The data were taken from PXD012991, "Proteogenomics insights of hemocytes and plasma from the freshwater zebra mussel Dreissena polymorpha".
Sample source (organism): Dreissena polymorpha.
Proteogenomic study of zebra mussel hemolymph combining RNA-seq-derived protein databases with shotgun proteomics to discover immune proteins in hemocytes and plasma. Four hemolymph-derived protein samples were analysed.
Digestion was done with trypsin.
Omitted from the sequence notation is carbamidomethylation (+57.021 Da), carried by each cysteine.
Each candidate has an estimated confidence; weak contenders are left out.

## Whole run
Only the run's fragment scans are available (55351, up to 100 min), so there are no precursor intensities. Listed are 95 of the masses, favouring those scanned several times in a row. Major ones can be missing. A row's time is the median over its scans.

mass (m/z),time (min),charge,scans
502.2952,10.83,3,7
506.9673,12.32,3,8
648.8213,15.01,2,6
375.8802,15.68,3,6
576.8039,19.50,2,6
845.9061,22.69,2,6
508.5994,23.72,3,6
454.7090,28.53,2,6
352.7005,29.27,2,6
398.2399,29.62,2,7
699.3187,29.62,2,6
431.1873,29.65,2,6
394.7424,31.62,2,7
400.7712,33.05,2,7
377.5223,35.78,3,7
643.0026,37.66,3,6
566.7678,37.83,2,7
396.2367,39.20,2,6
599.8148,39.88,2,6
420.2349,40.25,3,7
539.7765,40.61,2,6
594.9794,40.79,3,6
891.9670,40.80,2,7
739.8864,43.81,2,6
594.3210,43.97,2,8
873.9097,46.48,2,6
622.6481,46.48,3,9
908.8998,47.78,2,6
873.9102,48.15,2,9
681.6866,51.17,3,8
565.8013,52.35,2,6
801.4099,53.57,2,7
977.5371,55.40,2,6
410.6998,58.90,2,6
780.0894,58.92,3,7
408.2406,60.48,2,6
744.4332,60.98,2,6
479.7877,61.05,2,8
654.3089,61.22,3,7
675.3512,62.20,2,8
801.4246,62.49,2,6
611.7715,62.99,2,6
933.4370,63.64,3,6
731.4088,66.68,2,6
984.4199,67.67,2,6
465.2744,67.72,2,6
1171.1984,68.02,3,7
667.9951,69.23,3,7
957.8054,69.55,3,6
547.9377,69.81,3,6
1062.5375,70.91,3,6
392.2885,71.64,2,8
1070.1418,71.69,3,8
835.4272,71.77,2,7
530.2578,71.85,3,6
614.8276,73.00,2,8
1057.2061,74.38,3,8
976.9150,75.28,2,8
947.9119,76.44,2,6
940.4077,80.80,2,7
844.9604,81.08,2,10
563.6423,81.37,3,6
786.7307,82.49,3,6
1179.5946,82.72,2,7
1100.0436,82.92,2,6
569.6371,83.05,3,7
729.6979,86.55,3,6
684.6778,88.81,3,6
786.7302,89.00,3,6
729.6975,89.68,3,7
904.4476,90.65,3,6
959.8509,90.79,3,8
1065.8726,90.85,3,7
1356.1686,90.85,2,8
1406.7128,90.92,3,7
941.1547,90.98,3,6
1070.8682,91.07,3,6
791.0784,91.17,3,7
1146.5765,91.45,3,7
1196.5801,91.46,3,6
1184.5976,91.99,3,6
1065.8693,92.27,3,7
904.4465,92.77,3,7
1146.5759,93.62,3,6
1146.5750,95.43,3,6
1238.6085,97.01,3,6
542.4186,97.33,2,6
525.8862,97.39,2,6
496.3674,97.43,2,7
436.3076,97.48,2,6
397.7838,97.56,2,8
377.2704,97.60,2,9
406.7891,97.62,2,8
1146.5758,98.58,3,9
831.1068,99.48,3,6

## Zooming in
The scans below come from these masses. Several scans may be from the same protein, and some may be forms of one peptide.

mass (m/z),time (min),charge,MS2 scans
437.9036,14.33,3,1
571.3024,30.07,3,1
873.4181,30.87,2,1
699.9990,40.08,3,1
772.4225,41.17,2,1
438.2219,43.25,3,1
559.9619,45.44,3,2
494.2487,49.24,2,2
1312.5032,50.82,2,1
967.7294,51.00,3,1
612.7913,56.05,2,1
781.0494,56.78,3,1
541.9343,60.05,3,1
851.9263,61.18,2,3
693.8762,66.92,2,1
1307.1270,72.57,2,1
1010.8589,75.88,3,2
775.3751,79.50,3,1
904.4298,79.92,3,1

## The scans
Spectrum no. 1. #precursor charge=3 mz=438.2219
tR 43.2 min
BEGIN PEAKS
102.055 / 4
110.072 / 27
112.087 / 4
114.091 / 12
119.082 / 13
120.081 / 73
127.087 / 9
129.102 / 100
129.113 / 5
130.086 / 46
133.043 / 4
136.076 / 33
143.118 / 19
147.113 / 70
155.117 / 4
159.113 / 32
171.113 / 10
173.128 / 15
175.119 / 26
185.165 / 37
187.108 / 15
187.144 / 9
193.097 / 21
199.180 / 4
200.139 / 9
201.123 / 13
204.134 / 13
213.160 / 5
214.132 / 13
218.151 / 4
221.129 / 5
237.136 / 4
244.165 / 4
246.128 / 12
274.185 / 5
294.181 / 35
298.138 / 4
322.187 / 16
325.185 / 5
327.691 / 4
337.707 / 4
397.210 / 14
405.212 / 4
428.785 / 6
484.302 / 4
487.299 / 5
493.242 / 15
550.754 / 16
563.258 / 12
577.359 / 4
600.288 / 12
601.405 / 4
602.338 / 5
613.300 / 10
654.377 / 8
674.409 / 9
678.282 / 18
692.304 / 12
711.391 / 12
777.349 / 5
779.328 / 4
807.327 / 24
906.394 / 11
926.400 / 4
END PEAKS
Possible peptides: {"IVDGSRFDEFK": "very high"}
Protein: methylcrotonoyl-CoA carboxylase (DPMN_115868, A0A9D4QTR7)
Assignments: 129.102 (y(1)-18), 120.081 (Imm-F), 147.113 (y(1)), 130.086 (y(1)-17), 185.165 (a(2)), 294.181 (y(2)), 550.754 (y(9)^2+), 493.242 (y(8)^2+), 600.288 (y(10)^2+), 213.160 (b(2)), 129.113 (Imm-R), 102.055 (Imm-E), 405.212 (y(3)-18), 112.087 (Imm-R-17)

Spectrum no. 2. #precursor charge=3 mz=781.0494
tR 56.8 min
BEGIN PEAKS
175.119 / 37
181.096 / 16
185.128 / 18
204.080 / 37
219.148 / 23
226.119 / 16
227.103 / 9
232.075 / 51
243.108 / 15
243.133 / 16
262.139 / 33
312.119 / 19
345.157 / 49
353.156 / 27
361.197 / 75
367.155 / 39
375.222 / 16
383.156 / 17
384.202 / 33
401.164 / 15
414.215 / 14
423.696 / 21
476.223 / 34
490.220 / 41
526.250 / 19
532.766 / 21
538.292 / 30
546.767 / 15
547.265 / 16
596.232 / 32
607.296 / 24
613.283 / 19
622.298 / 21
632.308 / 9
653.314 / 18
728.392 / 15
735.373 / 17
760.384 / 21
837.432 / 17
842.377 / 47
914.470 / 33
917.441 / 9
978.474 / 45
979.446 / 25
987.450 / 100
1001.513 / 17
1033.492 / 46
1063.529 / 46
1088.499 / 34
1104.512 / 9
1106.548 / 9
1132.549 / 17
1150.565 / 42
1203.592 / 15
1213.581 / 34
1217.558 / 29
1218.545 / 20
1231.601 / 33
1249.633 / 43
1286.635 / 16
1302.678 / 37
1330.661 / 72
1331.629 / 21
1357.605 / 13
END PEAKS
Possible peptides: {"FVHSENQHLVSPEALDYLDK": "high"}
Protein: non-specific serine/threonine protein kinase (DPMN_177961, A0A9D4EC00)
Assignments: 842.377 (b(7)), 1063.529 (y(9)), 1249.633 (y(11)), 1150.565 (y(10)), 490.220 (b(8)^2+), 1231.601 (y(11)-18), 262.139 (y(2)), 384.202 (b(3)), 538.292 (y(4)), 979.446 (b(8)), 219.148 (a(2)), 526.250 (internal PEALD), 653.314 (y(5)), 837.432 (y(7)), 1132.549 (y(10)-18), 547.265 (b(9)^2+ 13C), 375.222 (y(3)), 546.767 (b(9)^2+)

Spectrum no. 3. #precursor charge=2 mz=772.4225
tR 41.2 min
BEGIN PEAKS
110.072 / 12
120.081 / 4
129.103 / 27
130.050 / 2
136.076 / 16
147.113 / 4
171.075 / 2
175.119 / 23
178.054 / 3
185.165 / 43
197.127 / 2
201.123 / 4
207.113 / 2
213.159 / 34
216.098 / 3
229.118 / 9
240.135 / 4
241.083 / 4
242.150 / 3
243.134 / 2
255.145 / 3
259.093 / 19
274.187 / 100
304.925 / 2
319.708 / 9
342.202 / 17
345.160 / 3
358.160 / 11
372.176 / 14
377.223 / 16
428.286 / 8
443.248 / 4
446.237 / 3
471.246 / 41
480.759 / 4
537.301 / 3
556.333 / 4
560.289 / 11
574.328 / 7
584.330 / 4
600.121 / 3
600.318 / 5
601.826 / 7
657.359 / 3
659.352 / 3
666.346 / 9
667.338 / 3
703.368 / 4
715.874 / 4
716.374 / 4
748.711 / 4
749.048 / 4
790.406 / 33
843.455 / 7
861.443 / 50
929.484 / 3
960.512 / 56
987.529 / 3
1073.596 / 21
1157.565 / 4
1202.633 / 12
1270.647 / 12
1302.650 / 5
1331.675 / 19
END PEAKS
Possible peptides: {"IVEEIVASEKGDVR": "very high"}
Protein: VWFA domain-containing protein (DPMN_101876, A0A9D4LI89)
Assignments: 274.187 (y(2)), 960.512 (y(9)), 861.443 (y(8)), 185.165 (a(2)), 471.246 (b(4)), 213.159 (b(2)), 790.406 (y(7)), 175.119 (y(1)), 1073.596 (y(10)), 1331.675 (y(12)), 259.093 (internal EE), 342.202 (b(3)), 372.176 (internal EEI), 1202.633 (y(11)), 1270.647 (b(12)), 358.160 (internal VEE), 666.346 (y(12)^2+), 229.118 (internal VE), 574.328 (y(5)), 601.826 (y(11)^2+), 584.330 (b(5)), 703.368 (y(6)), 443.248 (a(4)), 716.374 (y(13)^2+ 13C), 556.333 (a(5)), 480.759 (y(9)^2+), 201.123 (internal VE-28), 715.874 (y(13)^2+), 241.083 (internal EE-18), 446.237 (y(4)), 537.301 (y(10)^2+), 243.134 (internal EI)

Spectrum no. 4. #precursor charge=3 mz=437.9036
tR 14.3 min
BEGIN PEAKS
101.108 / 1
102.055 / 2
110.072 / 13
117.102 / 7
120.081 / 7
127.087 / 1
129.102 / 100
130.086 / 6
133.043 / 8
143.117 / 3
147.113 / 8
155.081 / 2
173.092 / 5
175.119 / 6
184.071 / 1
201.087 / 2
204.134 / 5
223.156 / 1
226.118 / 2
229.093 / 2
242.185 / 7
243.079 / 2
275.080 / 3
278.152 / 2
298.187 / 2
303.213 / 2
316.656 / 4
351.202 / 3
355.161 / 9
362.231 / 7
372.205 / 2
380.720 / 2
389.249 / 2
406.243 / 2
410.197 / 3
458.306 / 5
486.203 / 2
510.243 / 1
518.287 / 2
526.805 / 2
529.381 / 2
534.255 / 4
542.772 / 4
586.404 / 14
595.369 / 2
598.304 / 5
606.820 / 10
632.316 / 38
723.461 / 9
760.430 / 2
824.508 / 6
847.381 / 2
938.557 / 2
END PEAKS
Possible peptides: {"VCNNTHGLIRK": "very high"}
Protein: Small ribosomal subunit protein uS14 (DPMN_088642, A0A9D4KWK6)
Assignments: 129.102 (y(1)-18), 586.404 (y(5)), 110.072 (Imm-H), 606.820 (y(10)^2+), 723.461 (y(6)), 147.113 (y(1)), 133.043 (Imm-C(cam)), 362.231 (y(6)^2+), 130.086 (y(1)-17), 824.508 (y(7)), 598.304 (y(10)-17^2+), 518.287 (y(9)-17^2+), 303.213 (y(2)), 526.805 (y(9)^2+), 938.557 (y(8)), 529.381 (y(4)), 101.108 (Imm-K)

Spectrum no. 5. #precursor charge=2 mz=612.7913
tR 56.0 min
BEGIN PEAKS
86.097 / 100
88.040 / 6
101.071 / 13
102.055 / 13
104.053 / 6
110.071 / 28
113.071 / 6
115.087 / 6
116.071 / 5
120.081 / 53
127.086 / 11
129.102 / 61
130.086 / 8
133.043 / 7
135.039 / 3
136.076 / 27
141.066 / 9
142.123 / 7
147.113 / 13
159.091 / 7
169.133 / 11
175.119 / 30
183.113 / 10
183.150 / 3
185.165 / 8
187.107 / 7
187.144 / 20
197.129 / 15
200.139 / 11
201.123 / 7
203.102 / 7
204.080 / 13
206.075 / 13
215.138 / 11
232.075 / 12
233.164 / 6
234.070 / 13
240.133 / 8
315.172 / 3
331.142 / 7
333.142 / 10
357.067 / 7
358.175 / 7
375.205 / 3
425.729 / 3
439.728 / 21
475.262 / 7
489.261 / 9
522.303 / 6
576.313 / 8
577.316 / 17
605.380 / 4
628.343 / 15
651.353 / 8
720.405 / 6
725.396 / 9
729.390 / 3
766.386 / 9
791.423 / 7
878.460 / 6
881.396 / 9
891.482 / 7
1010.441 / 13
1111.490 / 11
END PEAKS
Possible peptides: {"ITEDDESFRI": "very high"}
Protein: Protein-serine/threonine kinase (DPMN_010553, A0A9D4N4F2)
Assignments: 86.097 (Imm-L/I), 120.081 (Imm-F), 187.144 (a(2)), 197.129 (b(2)-18), 102.055 (Imm-E), 1010.441 (y(8)), 215.138 (b(2)), 1111.490 (y(9)), 881.396 (y(7)), 522.303 (y(4)), 88.040 (Imm-D)

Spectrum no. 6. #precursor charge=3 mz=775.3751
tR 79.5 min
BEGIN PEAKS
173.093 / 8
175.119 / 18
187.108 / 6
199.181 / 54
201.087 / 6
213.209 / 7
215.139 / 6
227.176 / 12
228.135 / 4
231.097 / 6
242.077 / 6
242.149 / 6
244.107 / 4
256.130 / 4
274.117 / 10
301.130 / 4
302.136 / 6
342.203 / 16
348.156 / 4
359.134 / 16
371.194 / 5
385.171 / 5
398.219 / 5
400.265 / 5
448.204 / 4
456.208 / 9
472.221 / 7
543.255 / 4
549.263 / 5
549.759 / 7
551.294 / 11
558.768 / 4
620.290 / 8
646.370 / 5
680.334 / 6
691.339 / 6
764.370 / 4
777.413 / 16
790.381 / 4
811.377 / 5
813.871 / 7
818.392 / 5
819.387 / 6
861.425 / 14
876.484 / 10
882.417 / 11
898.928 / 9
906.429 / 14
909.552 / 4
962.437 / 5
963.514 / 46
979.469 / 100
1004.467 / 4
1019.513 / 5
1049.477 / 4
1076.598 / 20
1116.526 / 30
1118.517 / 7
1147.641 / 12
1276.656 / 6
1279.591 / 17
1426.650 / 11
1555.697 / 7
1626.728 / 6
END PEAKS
Possible peptides: {"LIDWGLAEFYHPAMEYNVR": "very high"}
Protein: non-specific serine/threonine protein kinase (DPMN_177961, A0A9D4EC00)
Assignments: 979.469 (y(8)), 199.181 (a(2)), 1116.526 (y(9)), 175.119 (y(1)), 1279.591 (y(10)), 359.134 (internal DWG), 342.203 (b(3)), 227.176 (b(2)), 551.294 (y(4)), 882.417 (y(7)), 1426.650 (y(11)), 898.928 (y(15)^2+), 173.093 (internal AE-28), 549.759 (y(9)-18^2+), 1555.697 (y(12)), 813.871 (y(13)^2+), 472.221 (internal IDWG), 201.087 (internal AE), 1626.728 (y(13)), 242.149 (internal GLA), 680.334 (y(5)), 811.377 (y(6)), 962.437 (y(8)-17), 371.194 (internal GLAE), 301.130 (internal YH), 1049.477 (y(17)^2+), 348.156 (internal AEF), 244.107 (internal WG), 558.768 (y(9)^2+)

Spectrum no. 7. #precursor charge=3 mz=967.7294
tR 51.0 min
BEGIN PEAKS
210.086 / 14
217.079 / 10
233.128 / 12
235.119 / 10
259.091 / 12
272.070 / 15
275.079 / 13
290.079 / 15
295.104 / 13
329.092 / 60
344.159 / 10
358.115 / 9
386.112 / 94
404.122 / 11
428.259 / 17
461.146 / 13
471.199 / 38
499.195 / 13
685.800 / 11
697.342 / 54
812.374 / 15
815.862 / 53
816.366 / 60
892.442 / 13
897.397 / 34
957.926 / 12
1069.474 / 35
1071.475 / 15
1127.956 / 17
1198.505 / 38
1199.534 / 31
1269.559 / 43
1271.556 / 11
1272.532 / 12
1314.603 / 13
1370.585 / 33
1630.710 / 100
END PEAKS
Possible peptides: {"ECGGLESEEDYPYTAEQEDSCRFK selected as M+2": "high"}
Protein: Cathepsin L (DPMN_046119, A0A9D4D7B4)
Assignments: 1630.710 (y(13)), 386.112 (b(4)-18), 816.366 (y(13)^2+ 13C), 329.092 (b(3)-18), 697.342 (y(5)), 815.862 (y(13)^2+), 1269.559 (y(10)), 1198.505 (y(9)), 1069.474 (y(8)), 897.397 (y(14)^2+), 1370.585 (y(11)), 812.374 (y(6)), 290.079 (b(2)), 272.070 (b(2)-18), 499.195 (b(5)-18), 461.146 (internal SEED), 275.079 (internal CGG), 259.091 (internal EE), 685.800 (y(11)^2+), 404.122 (b(4)), 217.079 (internal ES)

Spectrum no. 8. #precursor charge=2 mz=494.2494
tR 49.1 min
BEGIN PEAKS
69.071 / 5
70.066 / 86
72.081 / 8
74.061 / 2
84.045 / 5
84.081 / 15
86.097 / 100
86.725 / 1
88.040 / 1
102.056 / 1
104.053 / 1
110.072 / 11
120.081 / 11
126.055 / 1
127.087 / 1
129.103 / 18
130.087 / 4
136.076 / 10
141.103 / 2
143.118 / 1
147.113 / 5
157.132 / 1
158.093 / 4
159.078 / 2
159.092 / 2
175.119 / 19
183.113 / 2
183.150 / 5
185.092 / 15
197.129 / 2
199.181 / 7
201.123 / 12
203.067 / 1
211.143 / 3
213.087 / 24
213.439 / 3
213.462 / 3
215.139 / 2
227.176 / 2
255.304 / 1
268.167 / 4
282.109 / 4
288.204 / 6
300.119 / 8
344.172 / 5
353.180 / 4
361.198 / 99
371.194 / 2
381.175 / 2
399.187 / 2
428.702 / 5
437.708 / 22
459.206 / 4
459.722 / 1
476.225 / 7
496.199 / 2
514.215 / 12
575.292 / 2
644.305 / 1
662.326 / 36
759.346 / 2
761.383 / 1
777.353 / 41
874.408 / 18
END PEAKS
Possible peptides: {"IPDSVDWR": "very high"}
Protein: Cathepsin L (DPMN_046119, A0A9D4D7B4)
Assignments: 86.097 (Imm-L/I), 361.198 (y(2)), 70.066 (Imm-P), 777.353 (y(6)), 662.326 (y(5)), 213.087 (internal PD), 437.708 (y(7)^2+), 175.119 (y(1)), 874.408 (y(7)), 185.092 (internal PD-28), 514.215 (internal PDSVD), 300.119 (internal PDS), 72.081 (Imm-V), 476.225 (y(3)), 344.172 (y(2)-17), 183.150 (a(2)), 428.702 (y(7)-18^2+), 158.093 (y(1)-17), 282.109 (internal PDS-18), 211.143 (b(2)), 159.092 (Imm-W), 575.292 (y(4)), 399.187 (internal PDSV), 759.346 (y(6)-18), 203.067 (internal DS), 88.040 (Imm-D)

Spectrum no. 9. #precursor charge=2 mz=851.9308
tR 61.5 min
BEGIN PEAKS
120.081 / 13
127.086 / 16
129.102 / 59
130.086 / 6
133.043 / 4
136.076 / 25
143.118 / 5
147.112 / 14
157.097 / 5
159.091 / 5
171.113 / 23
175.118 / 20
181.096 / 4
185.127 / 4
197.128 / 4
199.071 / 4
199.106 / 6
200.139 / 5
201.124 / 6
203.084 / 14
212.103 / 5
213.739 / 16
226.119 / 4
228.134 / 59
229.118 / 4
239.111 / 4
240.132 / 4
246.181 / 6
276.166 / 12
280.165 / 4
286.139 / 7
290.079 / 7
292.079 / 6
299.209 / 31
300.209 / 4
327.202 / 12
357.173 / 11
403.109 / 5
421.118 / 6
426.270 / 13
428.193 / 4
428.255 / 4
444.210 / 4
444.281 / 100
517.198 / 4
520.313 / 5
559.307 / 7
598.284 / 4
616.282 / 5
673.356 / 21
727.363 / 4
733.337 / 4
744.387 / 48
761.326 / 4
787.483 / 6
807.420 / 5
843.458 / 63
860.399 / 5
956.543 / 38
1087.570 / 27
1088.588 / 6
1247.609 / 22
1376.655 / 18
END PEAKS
Possible peptides: {"VAGVECMIVANDPTVK": "very high"}
Protein: methylcrotonoyl-CoA carboxylase (DPMN_115868, A0A9D4QTR7)
Assignments: 444.281 (y(4)), 843.458 (y(8)), 129.102 (y(1)-18), 228.134 (b(3)), 744.387 (y(7)), 956.543 (y(9)), 299.209 (a(4)), 1087.570 (y(10)), 171.113 (b(2)), 1247.609 (y(11)), 673.356 (y(6)), 1376.655 (y(12)), 147.112 (y(1)), 426.270 (y(4)-18), 327.202 (b(4)), 357.173 (internal AGVE), 290.079 (internal EC), 286.139 (internal GVE), 559.307 (y(5)), 292.079 (internal CM), 199.106 (internal PT), 246.181 (y(2)), 421.118 (internal ECM), 130.086 (y(1)-17), 201.124 (internal TV), 860.399 (b(8)), 403.109 (internal ECM-18), 143.118 (a(2)), 200.139 (a(3)), 157.097 (internal GV), 181.096 (internal PT-18), 727.363 (y(7)-17), 229.118 (internal VE), 133.043 (Imm-C(cam))

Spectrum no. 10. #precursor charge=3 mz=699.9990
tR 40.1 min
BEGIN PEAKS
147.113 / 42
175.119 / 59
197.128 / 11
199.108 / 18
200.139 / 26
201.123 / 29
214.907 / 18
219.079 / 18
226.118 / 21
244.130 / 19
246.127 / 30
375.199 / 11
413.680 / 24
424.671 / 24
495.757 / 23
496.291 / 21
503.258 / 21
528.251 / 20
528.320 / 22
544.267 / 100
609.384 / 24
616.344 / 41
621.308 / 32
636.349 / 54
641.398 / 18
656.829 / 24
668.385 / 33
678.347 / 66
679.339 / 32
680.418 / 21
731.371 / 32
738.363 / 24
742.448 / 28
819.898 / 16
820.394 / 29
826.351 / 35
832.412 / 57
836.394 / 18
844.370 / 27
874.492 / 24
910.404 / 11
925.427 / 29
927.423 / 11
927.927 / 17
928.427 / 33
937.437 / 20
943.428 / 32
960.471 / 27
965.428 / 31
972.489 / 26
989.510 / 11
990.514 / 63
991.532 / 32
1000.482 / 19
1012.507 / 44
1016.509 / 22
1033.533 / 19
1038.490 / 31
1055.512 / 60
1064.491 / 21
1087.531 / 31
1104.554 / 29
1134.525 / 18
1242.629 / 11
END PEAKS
Possible peptides: {"SGVTDYYAHDDGHALHLAR": "very high"}
Protein: methylcrotonoyl-CoA carboxylase (DPMN_115868, A0A9D4QTR7)
Assignments: 544.267 (y(10)-17^2+), 175.119 (y(1)), 928.427 (y(16)^2+ 13C), 621.308 (y(11)^2+), 1087.531 (y(10)-17), 1104.554 (y(10)), 820.394 (y(14)^2+ 13C), 972.489 (y(9)-17), 738.363 (y(13)^2+), 609.384 (y(5)), 656.829 (y(12)^2+), 874.492 (y(8)), 496.291 (y(4)), 680.418 (y(6)), 226.118 (b(3)-18), 244.130 (b(3)), 927.927 (y(16)^2+), 819.898 (y(14)^2+), 989.510 (y(9))

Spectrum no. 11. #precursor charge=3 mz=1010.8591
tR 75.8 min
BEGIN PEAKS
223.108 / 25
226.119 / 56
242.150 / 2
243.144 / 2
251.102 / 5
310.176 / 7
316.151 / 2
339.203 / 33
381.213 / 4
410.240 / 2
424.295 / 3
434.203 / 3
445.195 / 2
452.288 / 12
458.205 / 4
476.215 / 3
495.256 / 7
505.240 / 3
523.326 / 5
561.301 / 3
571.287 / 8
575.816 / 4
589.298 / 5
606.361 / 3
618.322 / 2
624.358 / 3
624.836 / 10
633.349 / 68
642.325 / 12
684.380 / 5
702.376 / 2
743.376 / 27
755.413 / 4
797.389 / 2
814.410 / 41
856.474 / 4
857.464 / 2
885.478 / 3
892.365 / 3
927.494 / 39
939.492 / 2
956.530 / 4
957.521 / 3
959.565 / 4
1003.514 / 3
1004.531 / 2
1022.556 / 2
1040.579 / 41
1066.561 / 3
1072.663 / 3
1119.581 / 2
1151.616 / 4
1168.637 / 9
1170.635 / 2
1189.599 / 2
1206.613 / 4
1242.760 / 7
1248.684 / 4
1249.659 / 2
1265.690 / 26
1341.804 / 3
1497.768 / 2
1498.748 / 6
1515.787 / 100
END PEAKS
Possible peptides: none found

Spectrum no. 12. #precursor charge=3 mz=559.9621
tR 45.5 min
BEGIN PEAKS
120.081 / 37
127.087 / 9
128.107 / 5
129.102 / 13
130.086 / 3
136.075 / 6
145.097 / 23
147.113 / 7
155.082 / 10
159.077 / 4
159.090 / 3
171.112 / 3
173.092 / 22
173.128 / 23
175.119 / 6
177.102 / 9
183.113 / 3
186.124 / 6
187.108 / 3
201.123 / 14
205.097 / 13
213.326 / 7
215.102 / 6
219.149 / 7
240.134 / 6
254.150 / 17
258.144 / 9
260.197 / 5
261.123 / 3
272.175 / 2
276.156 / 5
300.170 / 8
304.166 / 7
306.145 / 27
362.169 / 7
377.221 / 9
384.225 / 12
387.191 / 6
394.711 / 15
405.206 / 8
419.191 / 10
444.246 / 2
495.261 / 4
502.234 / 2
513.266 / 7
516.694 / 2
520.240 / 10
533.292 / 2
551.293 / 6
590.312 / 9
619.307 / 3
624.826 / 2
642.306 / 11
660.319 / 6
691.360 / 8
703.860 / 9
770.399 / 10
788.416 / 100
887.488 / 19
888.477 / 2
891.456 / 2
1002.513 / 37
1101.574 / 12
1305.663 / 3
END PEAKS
Possible peptides: {"ATVTGFVDVPTGKEEK": "very high"}
Protein: Cathepsin L (DPMN_046119, A0A9D4D7B4)
Assignments: 788.416 (y(7)), 120.081 (Imm-F), 1002.513 (y(9)), 306.145 (internal TGF), 145.097 (a(2)), 173.128 (internal TV-28), 173.092 (b(2)), 887.488 (y(8)), 254.150 (b(3)-18), 394.711 (y(7)^2+), 201.123 (internal TV), 205.097 (internal GF), 129.102 (y(1)-18), 1101.574 (y(10)), 384.225 (internal PTGK), 642.306 (internal PTGKEE), 770.399 (y(7)-18), 155.082 (b(2)-18), 419.191 (internal GFVD), 590.312 (y(5)), 258.144 (y(2)-18), 177.102 (internal GF-28), 703.860 (y(13)^2+), 691.360 (y(6)), 513.266 (internal PTGKE), 304.166 (internal GFV), 362.169 (internal FVD), 147.113 (y(1)), 215.102 (internal VD), 551.293 (y(10)^2+), 387.191 (y(3)-18), 186.124 (internal GK), 276.156 (y(2)), 159.077 (internal TG), 130.086 (y(1)-17), 183.113 (internal TV-18), 187.108 (internal VD-28), 1305.663 (y(12)), 624.826 (y(11)^2+), 444.246 (y(8)^2+), 533.292 (y(4))

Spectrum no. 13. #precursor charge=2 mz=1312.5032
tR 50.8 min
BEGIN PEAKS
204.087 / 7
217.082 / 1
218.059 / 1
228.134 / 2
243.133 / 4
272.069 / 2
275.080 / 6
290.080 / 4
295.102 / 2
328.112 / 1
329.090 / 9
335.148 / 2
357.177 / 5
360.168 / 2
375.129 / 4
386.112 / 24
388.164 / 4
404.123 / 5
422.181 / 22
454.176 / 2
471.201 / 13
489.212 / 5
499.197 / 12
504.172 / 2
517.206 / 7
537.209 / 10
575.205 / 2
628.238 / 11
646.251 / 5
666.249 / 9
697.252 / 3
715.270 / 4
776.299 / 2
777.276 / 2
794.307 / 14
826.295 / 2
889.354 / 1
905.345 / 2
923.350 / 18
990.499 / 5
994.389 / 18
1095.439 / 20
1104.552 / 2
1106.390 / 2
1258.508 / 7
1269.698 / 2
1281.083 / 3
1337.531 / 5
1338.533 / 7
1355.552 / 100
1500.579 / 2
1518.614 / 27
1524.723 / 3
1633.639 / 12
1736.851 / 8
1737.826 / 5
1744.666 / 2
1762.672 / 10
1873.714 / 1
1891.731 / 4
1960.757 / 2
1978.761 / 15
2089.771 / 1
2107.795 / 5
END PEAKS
Possible peptides: {"ECGGLESEEDYPYTAEQEDSCR": "very high"}
Protein: Cathepsin L (DPMN_046119, A0A9D4D7B4)
Assignments: 1355.552 (y(11)), 1518.614 (y(12)), 386.112 (b(4)-18), 422.181 (y(3)), 1095.439 (y(9)), 994.389 (y(8)), 923.350 (y(7)), 1978.761 (y(16)), 794.307 (y(6)), 1633.639 (y(13)), 499.197 (b(5)-18), 628.238 (b(6)-18), 537.209 (y(4)), 1762.672 (y(14)), 329.090 (b(3)-18), 666.249 (y(5)), 1258.508 (y(10)), 517.206 (b(5)), 1338.533 (y(11)-17), 275.080 (internal CGG), 489.212 (a(5)), 1337.531 (y(11)-18), 357.177 (internal GGLE), 2107.795 (y(17)), 404.123 (b(4)), 646.251 (b(6)), 290.080 (b(2)), 1891.731 (y(15)), 243.133 (internal LE), 715.270 (b(7)-18), 388.164 (internal CGGL), 228.134 (internal GGL), 335.148 (y(2)), 777.276 (y(6)-17), 1106.390 (b(10)), 272.069 (b(2)-18), 1960.757 (y(16)-18), 905.345 (y(7)-18), 776.299 (y(6)-18), 1744.666 (y(14)-18), 218.059 (internal CG), 1873.714 (y(15)-18), 217.082 (internal ES), 2089.771 (y(17)-18)

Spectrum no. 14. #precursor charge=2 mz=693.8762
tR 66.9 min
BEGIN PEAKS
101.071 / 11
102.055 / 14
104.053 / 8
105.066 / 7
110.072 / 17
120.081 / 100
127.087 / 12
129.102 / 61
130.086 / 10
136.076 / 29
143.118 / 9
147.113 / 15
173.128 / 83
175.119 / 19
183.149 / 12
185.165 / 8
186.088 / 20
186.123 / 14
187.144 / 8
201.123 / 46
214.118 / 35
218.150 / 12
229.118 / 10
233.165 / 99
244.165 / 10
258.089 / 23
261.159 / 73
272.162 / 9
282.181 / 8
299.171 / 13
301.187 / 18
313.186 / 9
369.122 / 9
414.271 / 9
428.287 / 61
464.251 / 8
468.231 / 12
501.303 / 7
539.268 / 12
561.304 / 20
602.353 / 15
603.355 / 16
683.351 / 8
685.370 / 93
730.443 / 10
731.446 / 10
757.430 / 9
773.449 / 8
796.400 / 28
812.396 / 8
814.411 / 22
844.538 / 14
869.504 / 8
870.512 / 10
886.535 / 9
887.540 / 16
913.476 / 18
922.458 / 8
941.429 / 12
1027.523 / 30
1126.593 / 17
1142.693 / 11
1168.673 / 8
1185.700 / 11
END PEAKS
Possible peptides: {"FLVNVEPCPLAK": "very high"}
Protein: Uncharacterized protein (DPMN_164669, A0A9D4IVU8)
Assignments: 120.081 (Imm-F), 233.165 (a(2)), 685.370 (y(6)), 261.159 (b(2)), 428.287 (y(4)), 129.102 (y(1)-18), 201.123 (y(2)-17), 214.118 (internal VN), 1027.523 (y(9)), 796.400 (y(7)-18), 258.089 (internal PC), 814.411 (y(7)), 913.476 (y(8)), 1126.593 (y(10)), 147.113 (y(1)), 186.123 (internal VN-28), 102.055 (Imm-E), 539.268 (internal PCPLA), 218.150 (y(2)), 468.231 (internal PCPL), 229.118 (internal VE), 130.086 (y(1)-17), 313.186 (internal VNV), 282.181 (internal PLA)

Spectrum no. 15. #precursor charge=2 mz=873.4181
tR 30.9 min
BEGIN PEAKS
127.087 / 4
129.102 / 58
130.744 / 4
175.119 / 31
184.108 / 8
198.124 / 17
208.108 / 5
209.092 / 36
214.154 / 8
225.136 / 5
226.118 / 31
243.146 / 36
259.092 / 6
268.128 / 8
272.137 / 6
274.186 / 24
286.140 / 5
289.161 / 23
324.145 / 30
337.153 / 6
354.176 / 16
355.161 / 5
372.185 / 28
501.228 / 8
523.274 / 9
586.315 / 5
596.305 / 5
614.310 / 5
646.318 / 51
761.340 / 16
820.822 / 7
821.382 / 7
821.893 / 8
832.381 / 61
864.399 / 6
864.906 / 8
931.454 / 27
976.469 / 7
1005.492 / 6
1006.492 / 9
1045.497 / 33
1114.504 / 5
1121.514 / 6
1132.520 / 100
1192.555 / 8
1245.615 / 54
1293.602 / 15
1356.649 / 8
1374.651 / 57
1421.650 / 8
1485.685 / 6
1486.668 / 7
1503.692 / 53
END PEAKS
Possible peptides: {"NKEELSNVADNEEVR": "very high"}
Protein: VWFA domain-containing protein (DPMN_101876, A0A9D4LI89)
Assignments: 1132.520 (y(10)), 832.381 (y(7)), 1374.651 (y(12)), 1245.615 (y(11)), 1503.692 (y(13)), 646.318 (y(5)), 243.146 (b(2)), 1045.497 (y(9)), 226.118 (b(2)-17), 175.119 (y(1)), 372.185 (b(3)), 931.454 (y(8)), 274.186 (y(2)), 354.176 (b(3)-18), 761.340 (y(6)), 864.906 (prec-17^2+), 1356.649 (y(12)-18), 501.228 (b(4)), 1486.668 (y(13)-17), 259.092 (internal EE), 864.399 (prec-18^2+), 1485.685 (y(13)-18), 1114.504 (y(10)-18), 614.310 (b(5)), 355.161 (b(3)-17), 286.140 (internal VAD), 225.136 (b(2)-18), 596.305 (b(5)-18)

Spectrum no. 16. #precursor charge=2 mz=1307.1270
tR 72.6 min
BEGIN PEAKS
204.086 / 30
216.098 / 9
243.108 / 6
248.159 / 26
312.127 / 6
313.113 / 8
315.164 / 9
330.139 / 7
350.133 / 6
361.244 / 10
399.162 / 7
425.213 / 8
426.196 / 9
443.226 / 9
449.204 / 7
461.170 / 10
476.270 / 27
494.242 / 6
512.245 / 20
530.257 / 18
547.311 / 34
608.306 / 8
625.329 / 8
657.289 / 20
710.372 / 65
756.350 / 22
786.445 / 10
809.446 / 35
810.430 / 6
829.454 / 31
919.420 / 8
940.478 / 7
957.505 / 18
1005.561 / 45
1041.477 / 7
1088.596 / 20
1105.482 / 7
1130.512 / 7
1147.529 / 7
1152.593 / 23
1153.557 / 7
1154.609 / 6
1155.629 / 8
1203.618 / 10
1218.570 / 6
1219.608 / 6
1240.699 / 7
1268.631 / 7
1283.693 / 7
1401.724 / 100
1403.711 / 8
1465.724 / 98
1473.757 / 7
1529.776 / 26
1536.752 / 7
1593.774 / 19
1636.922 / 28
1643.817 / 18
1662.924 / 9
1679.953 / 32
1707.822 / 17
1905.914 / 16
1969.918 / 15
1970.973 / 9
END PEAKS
Possible peptides: no reliable match

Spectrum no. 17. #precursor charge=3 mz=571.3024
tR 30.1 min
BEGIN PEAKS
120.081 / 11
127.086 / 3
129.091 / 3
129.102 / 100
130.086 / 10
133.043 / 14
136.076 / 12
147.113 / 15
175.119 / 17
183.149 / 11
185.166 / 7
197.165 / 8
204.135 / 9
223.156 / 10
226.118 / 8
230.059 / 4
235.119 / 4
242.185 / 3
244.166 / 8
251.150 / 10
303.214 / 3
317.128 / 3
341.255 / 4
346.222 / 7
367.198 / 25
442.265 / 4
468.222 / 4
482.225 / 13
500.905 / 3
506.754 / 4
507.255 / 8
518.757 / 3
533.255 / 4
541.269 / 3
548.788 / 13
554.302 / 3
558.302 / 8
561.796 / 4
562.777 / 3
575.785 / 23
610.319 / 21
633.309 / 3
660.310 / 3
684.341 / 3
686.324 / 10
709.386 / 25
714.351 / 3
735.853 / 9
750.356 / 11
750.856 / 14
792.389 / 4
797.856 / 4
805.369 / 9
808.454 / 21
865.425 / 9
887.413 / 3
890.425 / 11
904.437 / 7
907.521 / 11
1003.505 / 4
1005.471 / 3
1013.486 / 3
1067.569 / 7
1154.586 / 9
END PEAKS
Possible peptides: {"KIVGCSCVVVKDYGK": "very high"}
Protein: 40S ribosomal protein S12 (DPMN_089879, A0A9D4KXU1)
Assignments: 129.102 (y(1)-18), 367.198 (y(3)), 709.386 (y(6)), 808.454 (y(7)), 610.319 (y(5)), 147.113 (y(1)), 133.043 (Imm-C(cam)), 482.225 (y(4)), 136.076 (Imm-Y), 907.521 (y(8)), 686.324 (y(12)^2+), 130.086 (y(1)-17), 204.135 (y(2)), 1154.586 (y(10)), 805.369 (b(7)), 735.853 (y(13)^2+), 558.302 (b(5)), 904.437 (b(8)), 1067.569 (y(9)), 442.265 (internal VVKD), 792.389 (y(14)^2+), 341.255 (b(3)), 1003.505 (b(9)), 242.185 (b(2)), 317.128 (internal VGC), 887.413 (b(8)-17)

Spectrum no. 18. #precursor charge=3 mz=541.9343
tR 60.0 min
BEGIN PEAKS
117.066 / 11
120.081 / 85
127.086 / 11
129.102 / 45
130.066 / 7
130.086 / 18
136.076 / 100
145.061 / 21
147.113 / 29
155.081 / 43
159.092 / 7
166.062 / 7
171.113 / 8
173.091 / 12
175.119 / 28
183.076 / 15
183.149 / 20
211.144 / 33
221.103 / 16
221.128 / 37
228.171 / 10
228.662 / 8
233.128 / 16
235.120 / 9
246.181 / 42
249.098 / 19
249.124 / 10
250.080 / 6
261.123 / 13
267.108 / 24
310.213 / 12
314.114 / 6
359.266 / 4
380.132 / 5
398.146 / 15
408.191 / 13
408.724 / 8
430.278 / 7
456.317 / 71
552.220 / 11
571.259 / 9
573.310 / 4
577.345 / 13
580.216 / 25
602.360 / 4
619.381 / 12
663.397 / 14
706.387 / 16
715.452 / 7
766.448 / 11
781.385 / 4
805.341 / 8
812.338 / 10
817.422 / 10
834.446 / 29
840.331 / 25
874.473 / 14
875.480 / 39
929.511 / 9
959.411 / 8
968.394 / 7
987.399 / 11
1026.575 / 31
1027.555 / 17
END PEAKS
Possible peptides: {"EAMEHPYFYPIVK": "very high"}
Protein: non-specific serine/threonine protein kinase (DPMN_177961, A0A9D4EC00)
Assignments: 136.076 (Imm-Y), 120.081 (Imm-F), 456.317 (y(4)), 129.102 (y(1)-18), 246.181 (y(2)), 211.144 (internal PI), 147.113 (y(1)), 580.216 (b(5)-18), 840.331 (b(7)-18), 267.108 (internal EH), 183.149 (internal PI-28), 249.098 (internal EH-18), 130.086 (y(1)-17), 233.128 (internal PY-28), 398.146 (internal MEH), 183.076 (b(2)-18), 408.191 (internal PYF), 261.123 (internal PY), 619.381 (y(5)), 310.213 (internal PIV), 173.091 (a(2)), 987.399 (b(8)-18), 766.448 (y(6)), 228.171 (y(2)-18), 929.511 (y(7)), 235.120 (internal HP), 228.662 (y(4)^2+), 314.114 (b(3)-18), 602.360 (y(5)-17), 781.385 (internal PYFYPI), 359.266 (y(3))

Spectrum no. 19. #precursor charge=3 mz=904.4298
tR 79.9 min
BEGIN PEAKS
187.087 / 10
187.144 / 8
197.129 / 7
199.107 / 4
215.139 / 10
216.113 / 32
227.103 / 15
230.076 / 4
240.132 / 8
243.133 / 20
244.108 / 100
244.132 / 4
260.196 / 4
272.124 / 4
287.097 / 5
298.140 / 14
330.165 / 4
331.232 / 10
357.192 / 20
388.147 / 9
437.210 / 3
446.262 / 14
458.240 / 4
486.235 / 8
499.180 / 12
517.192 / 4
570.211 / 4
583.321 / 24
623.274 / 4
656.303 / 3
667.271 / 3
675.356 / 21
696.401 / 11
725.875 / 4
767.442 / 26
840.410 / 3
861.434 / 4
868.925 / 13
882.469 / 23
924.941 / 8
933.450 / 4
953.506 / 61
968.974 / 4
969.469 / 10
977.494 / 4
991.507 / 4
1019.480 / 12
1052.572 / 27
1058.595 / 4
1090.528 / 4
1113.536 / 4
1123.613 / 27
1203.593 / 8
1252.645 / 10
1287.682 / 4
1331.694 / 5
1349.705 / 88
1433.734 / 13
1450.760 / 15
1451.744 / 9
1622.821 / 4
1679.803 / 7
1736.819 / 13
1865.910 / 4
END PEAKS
Possible peptides: {"GWLESTTAEGGGDTPEAVADALHDALK": "very high"}
Protein: VWFA domain-containing protein (DPMN_101876, A0A9D4LI89)
Assignments: 244.108 (b(2)), 1349.705 (y(13)), 953.506 (y(9)), 216.113 (a(2)), 1123.613 (y(11)), 1052.572 (y(10)), 767.442 (y(7)), 583.321 (y(5)), 882.469 (y(8)), 675.356 (y(13)^2+), 243.133 (internal LE), 357.192 (b(3)), 227.103 (internal PE), 1450.760 (y(14)), 446.262 (y(4)), 298.140 (internal PEA), 1433.734 (y(14)-17), 868.925 (y(18)^2+), 1736.819 (y(18)), 1019.480 (y(21)^2+), 696.401 (y(6)), 331.232 (y(3)), 1252.645 (y(12)), 215.139 (internal LE-28), 486.235 (b(4)), 924.941 (y(19)-17^2+), 1679.803 (y(17)), 287.097 (internal GGGD), 1331.694 (y(13)-18), 199.107 (internal TP), 968.974 (y(20)^2+), 330.165 (internal LES), 725.875 (y(14)^2+), 260.196 (y(2)), 1113.536 (y(23)^2+), 1622.821 (y(16)), 458.240 (a(4)), 933.450 (y(19)^2+), 1865.910 (y(19)), 230.076 (internal GGD), 656.303 (b(6)-18), 840.410 (y(17)^2+)

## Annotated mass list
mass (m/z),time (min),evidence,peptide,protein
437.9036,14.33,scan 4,VCNNTHGLIRK,Small ribosomal subunit protein uS14 (A0A9D4KWK6)
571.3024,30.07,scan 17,KIVGCSCVVVKDYGK,40S ribosomal protein S12 (A0A9D4KXU1)
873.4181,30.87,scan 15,NKEELSNVADNEEVR,VWFA domain-containing protein (A0A9D4LI89)
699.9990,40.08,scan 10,SGVTDYYAHDDGHALHLAR,methylcrotonoyl-CoA carboxylase (A0A9D4QTR7)
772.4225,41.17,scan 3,IVEEIVASEKGDVR,VWFA domain-containing protein (A0A9D4LI89)
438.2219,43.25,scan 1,IVDGSRFDEFK,methylcrotonoyl-CoA carboxylase (A0A9D4QTR7)
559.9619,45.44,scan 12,ATVTGFVDVPTGKEEK,Cathepsin L (A0A9D4D7B4)
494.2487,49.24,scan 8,IPDSVDWR,Cathepsin L (A0A9D4D7B4)
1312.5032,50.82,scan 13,ECGGLESEEDYPYTAEQEDSCR,Cathepsin L (A0A9D4D7B4)
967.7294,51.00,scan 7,ECGGLESEEDYPYTAEQEDSCRFK selected as M+2,Cathepsin L (A0A9D4D7B4)
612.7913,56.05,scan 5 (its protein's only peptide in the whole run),ITEDDESFRI,Protein-serine/threonine kinase (A0A9D4N4F2) (rests on one peptide)
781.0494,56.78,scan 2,FVHSENQHLVSPEALDYLDK,non-specific serine/threonine protein kinase (A0A9D4EC00)
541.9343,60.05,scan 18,EAMEHPYFYPIVK,non-specific serine/threonine protein kinase (A0A9D4EC00)
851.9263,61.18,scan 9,VAGVECMIVANDPTVK,methylcrotonoyl-CoA carboxylase (A0A9D4QTR7)
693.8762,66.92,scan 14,FLVNVEPCPLAK,Uncharacterized protein (A0A9D4IVU8)
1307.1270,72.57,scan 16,unknown,-
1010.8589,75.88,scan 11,unknown,-
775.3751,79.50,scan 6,LIDWGLAEFYHPAMEYNVR,non-specific serine/threonine protein kinase (A0A9D4EC00)
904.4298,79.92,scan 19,GWLESTTAEGGGDTPEAVADALHDALK,VWFA domain-containing protein (A0A9D4LI89)

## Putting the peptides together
- Scans 1, 9 and 10: 3 peptides of methylcrotonoyl-CoA carboxylase (DPMN_115868, A0A9D4QTR7). These scans cover residues 114-129, 258-276 and 326-336 of its 551 residues.
- Scans 2, 6 and 18: 3 peptides of non-specific serine/threonine protein kinase (DPMN_177961, A0A9D4EC00). These scans cover residues 116-134, 227-246 and 260-272 of its 302 residues.
- Scans 3, 15 and 19: 3 peptides of VWFA domain-containing protein (DPMN_101876, A0A9D4LI89). These scans cover residues 49-62, 94-120 and 270-284 of its 407 residues.
- Scans 7, 8, 12 and 13: 4 peptides of Cathepsin L (DPMN_046119, A0A9D4D7B4). These scans cover residues 130-137, 208-231 and 237-252 of its 280 residues.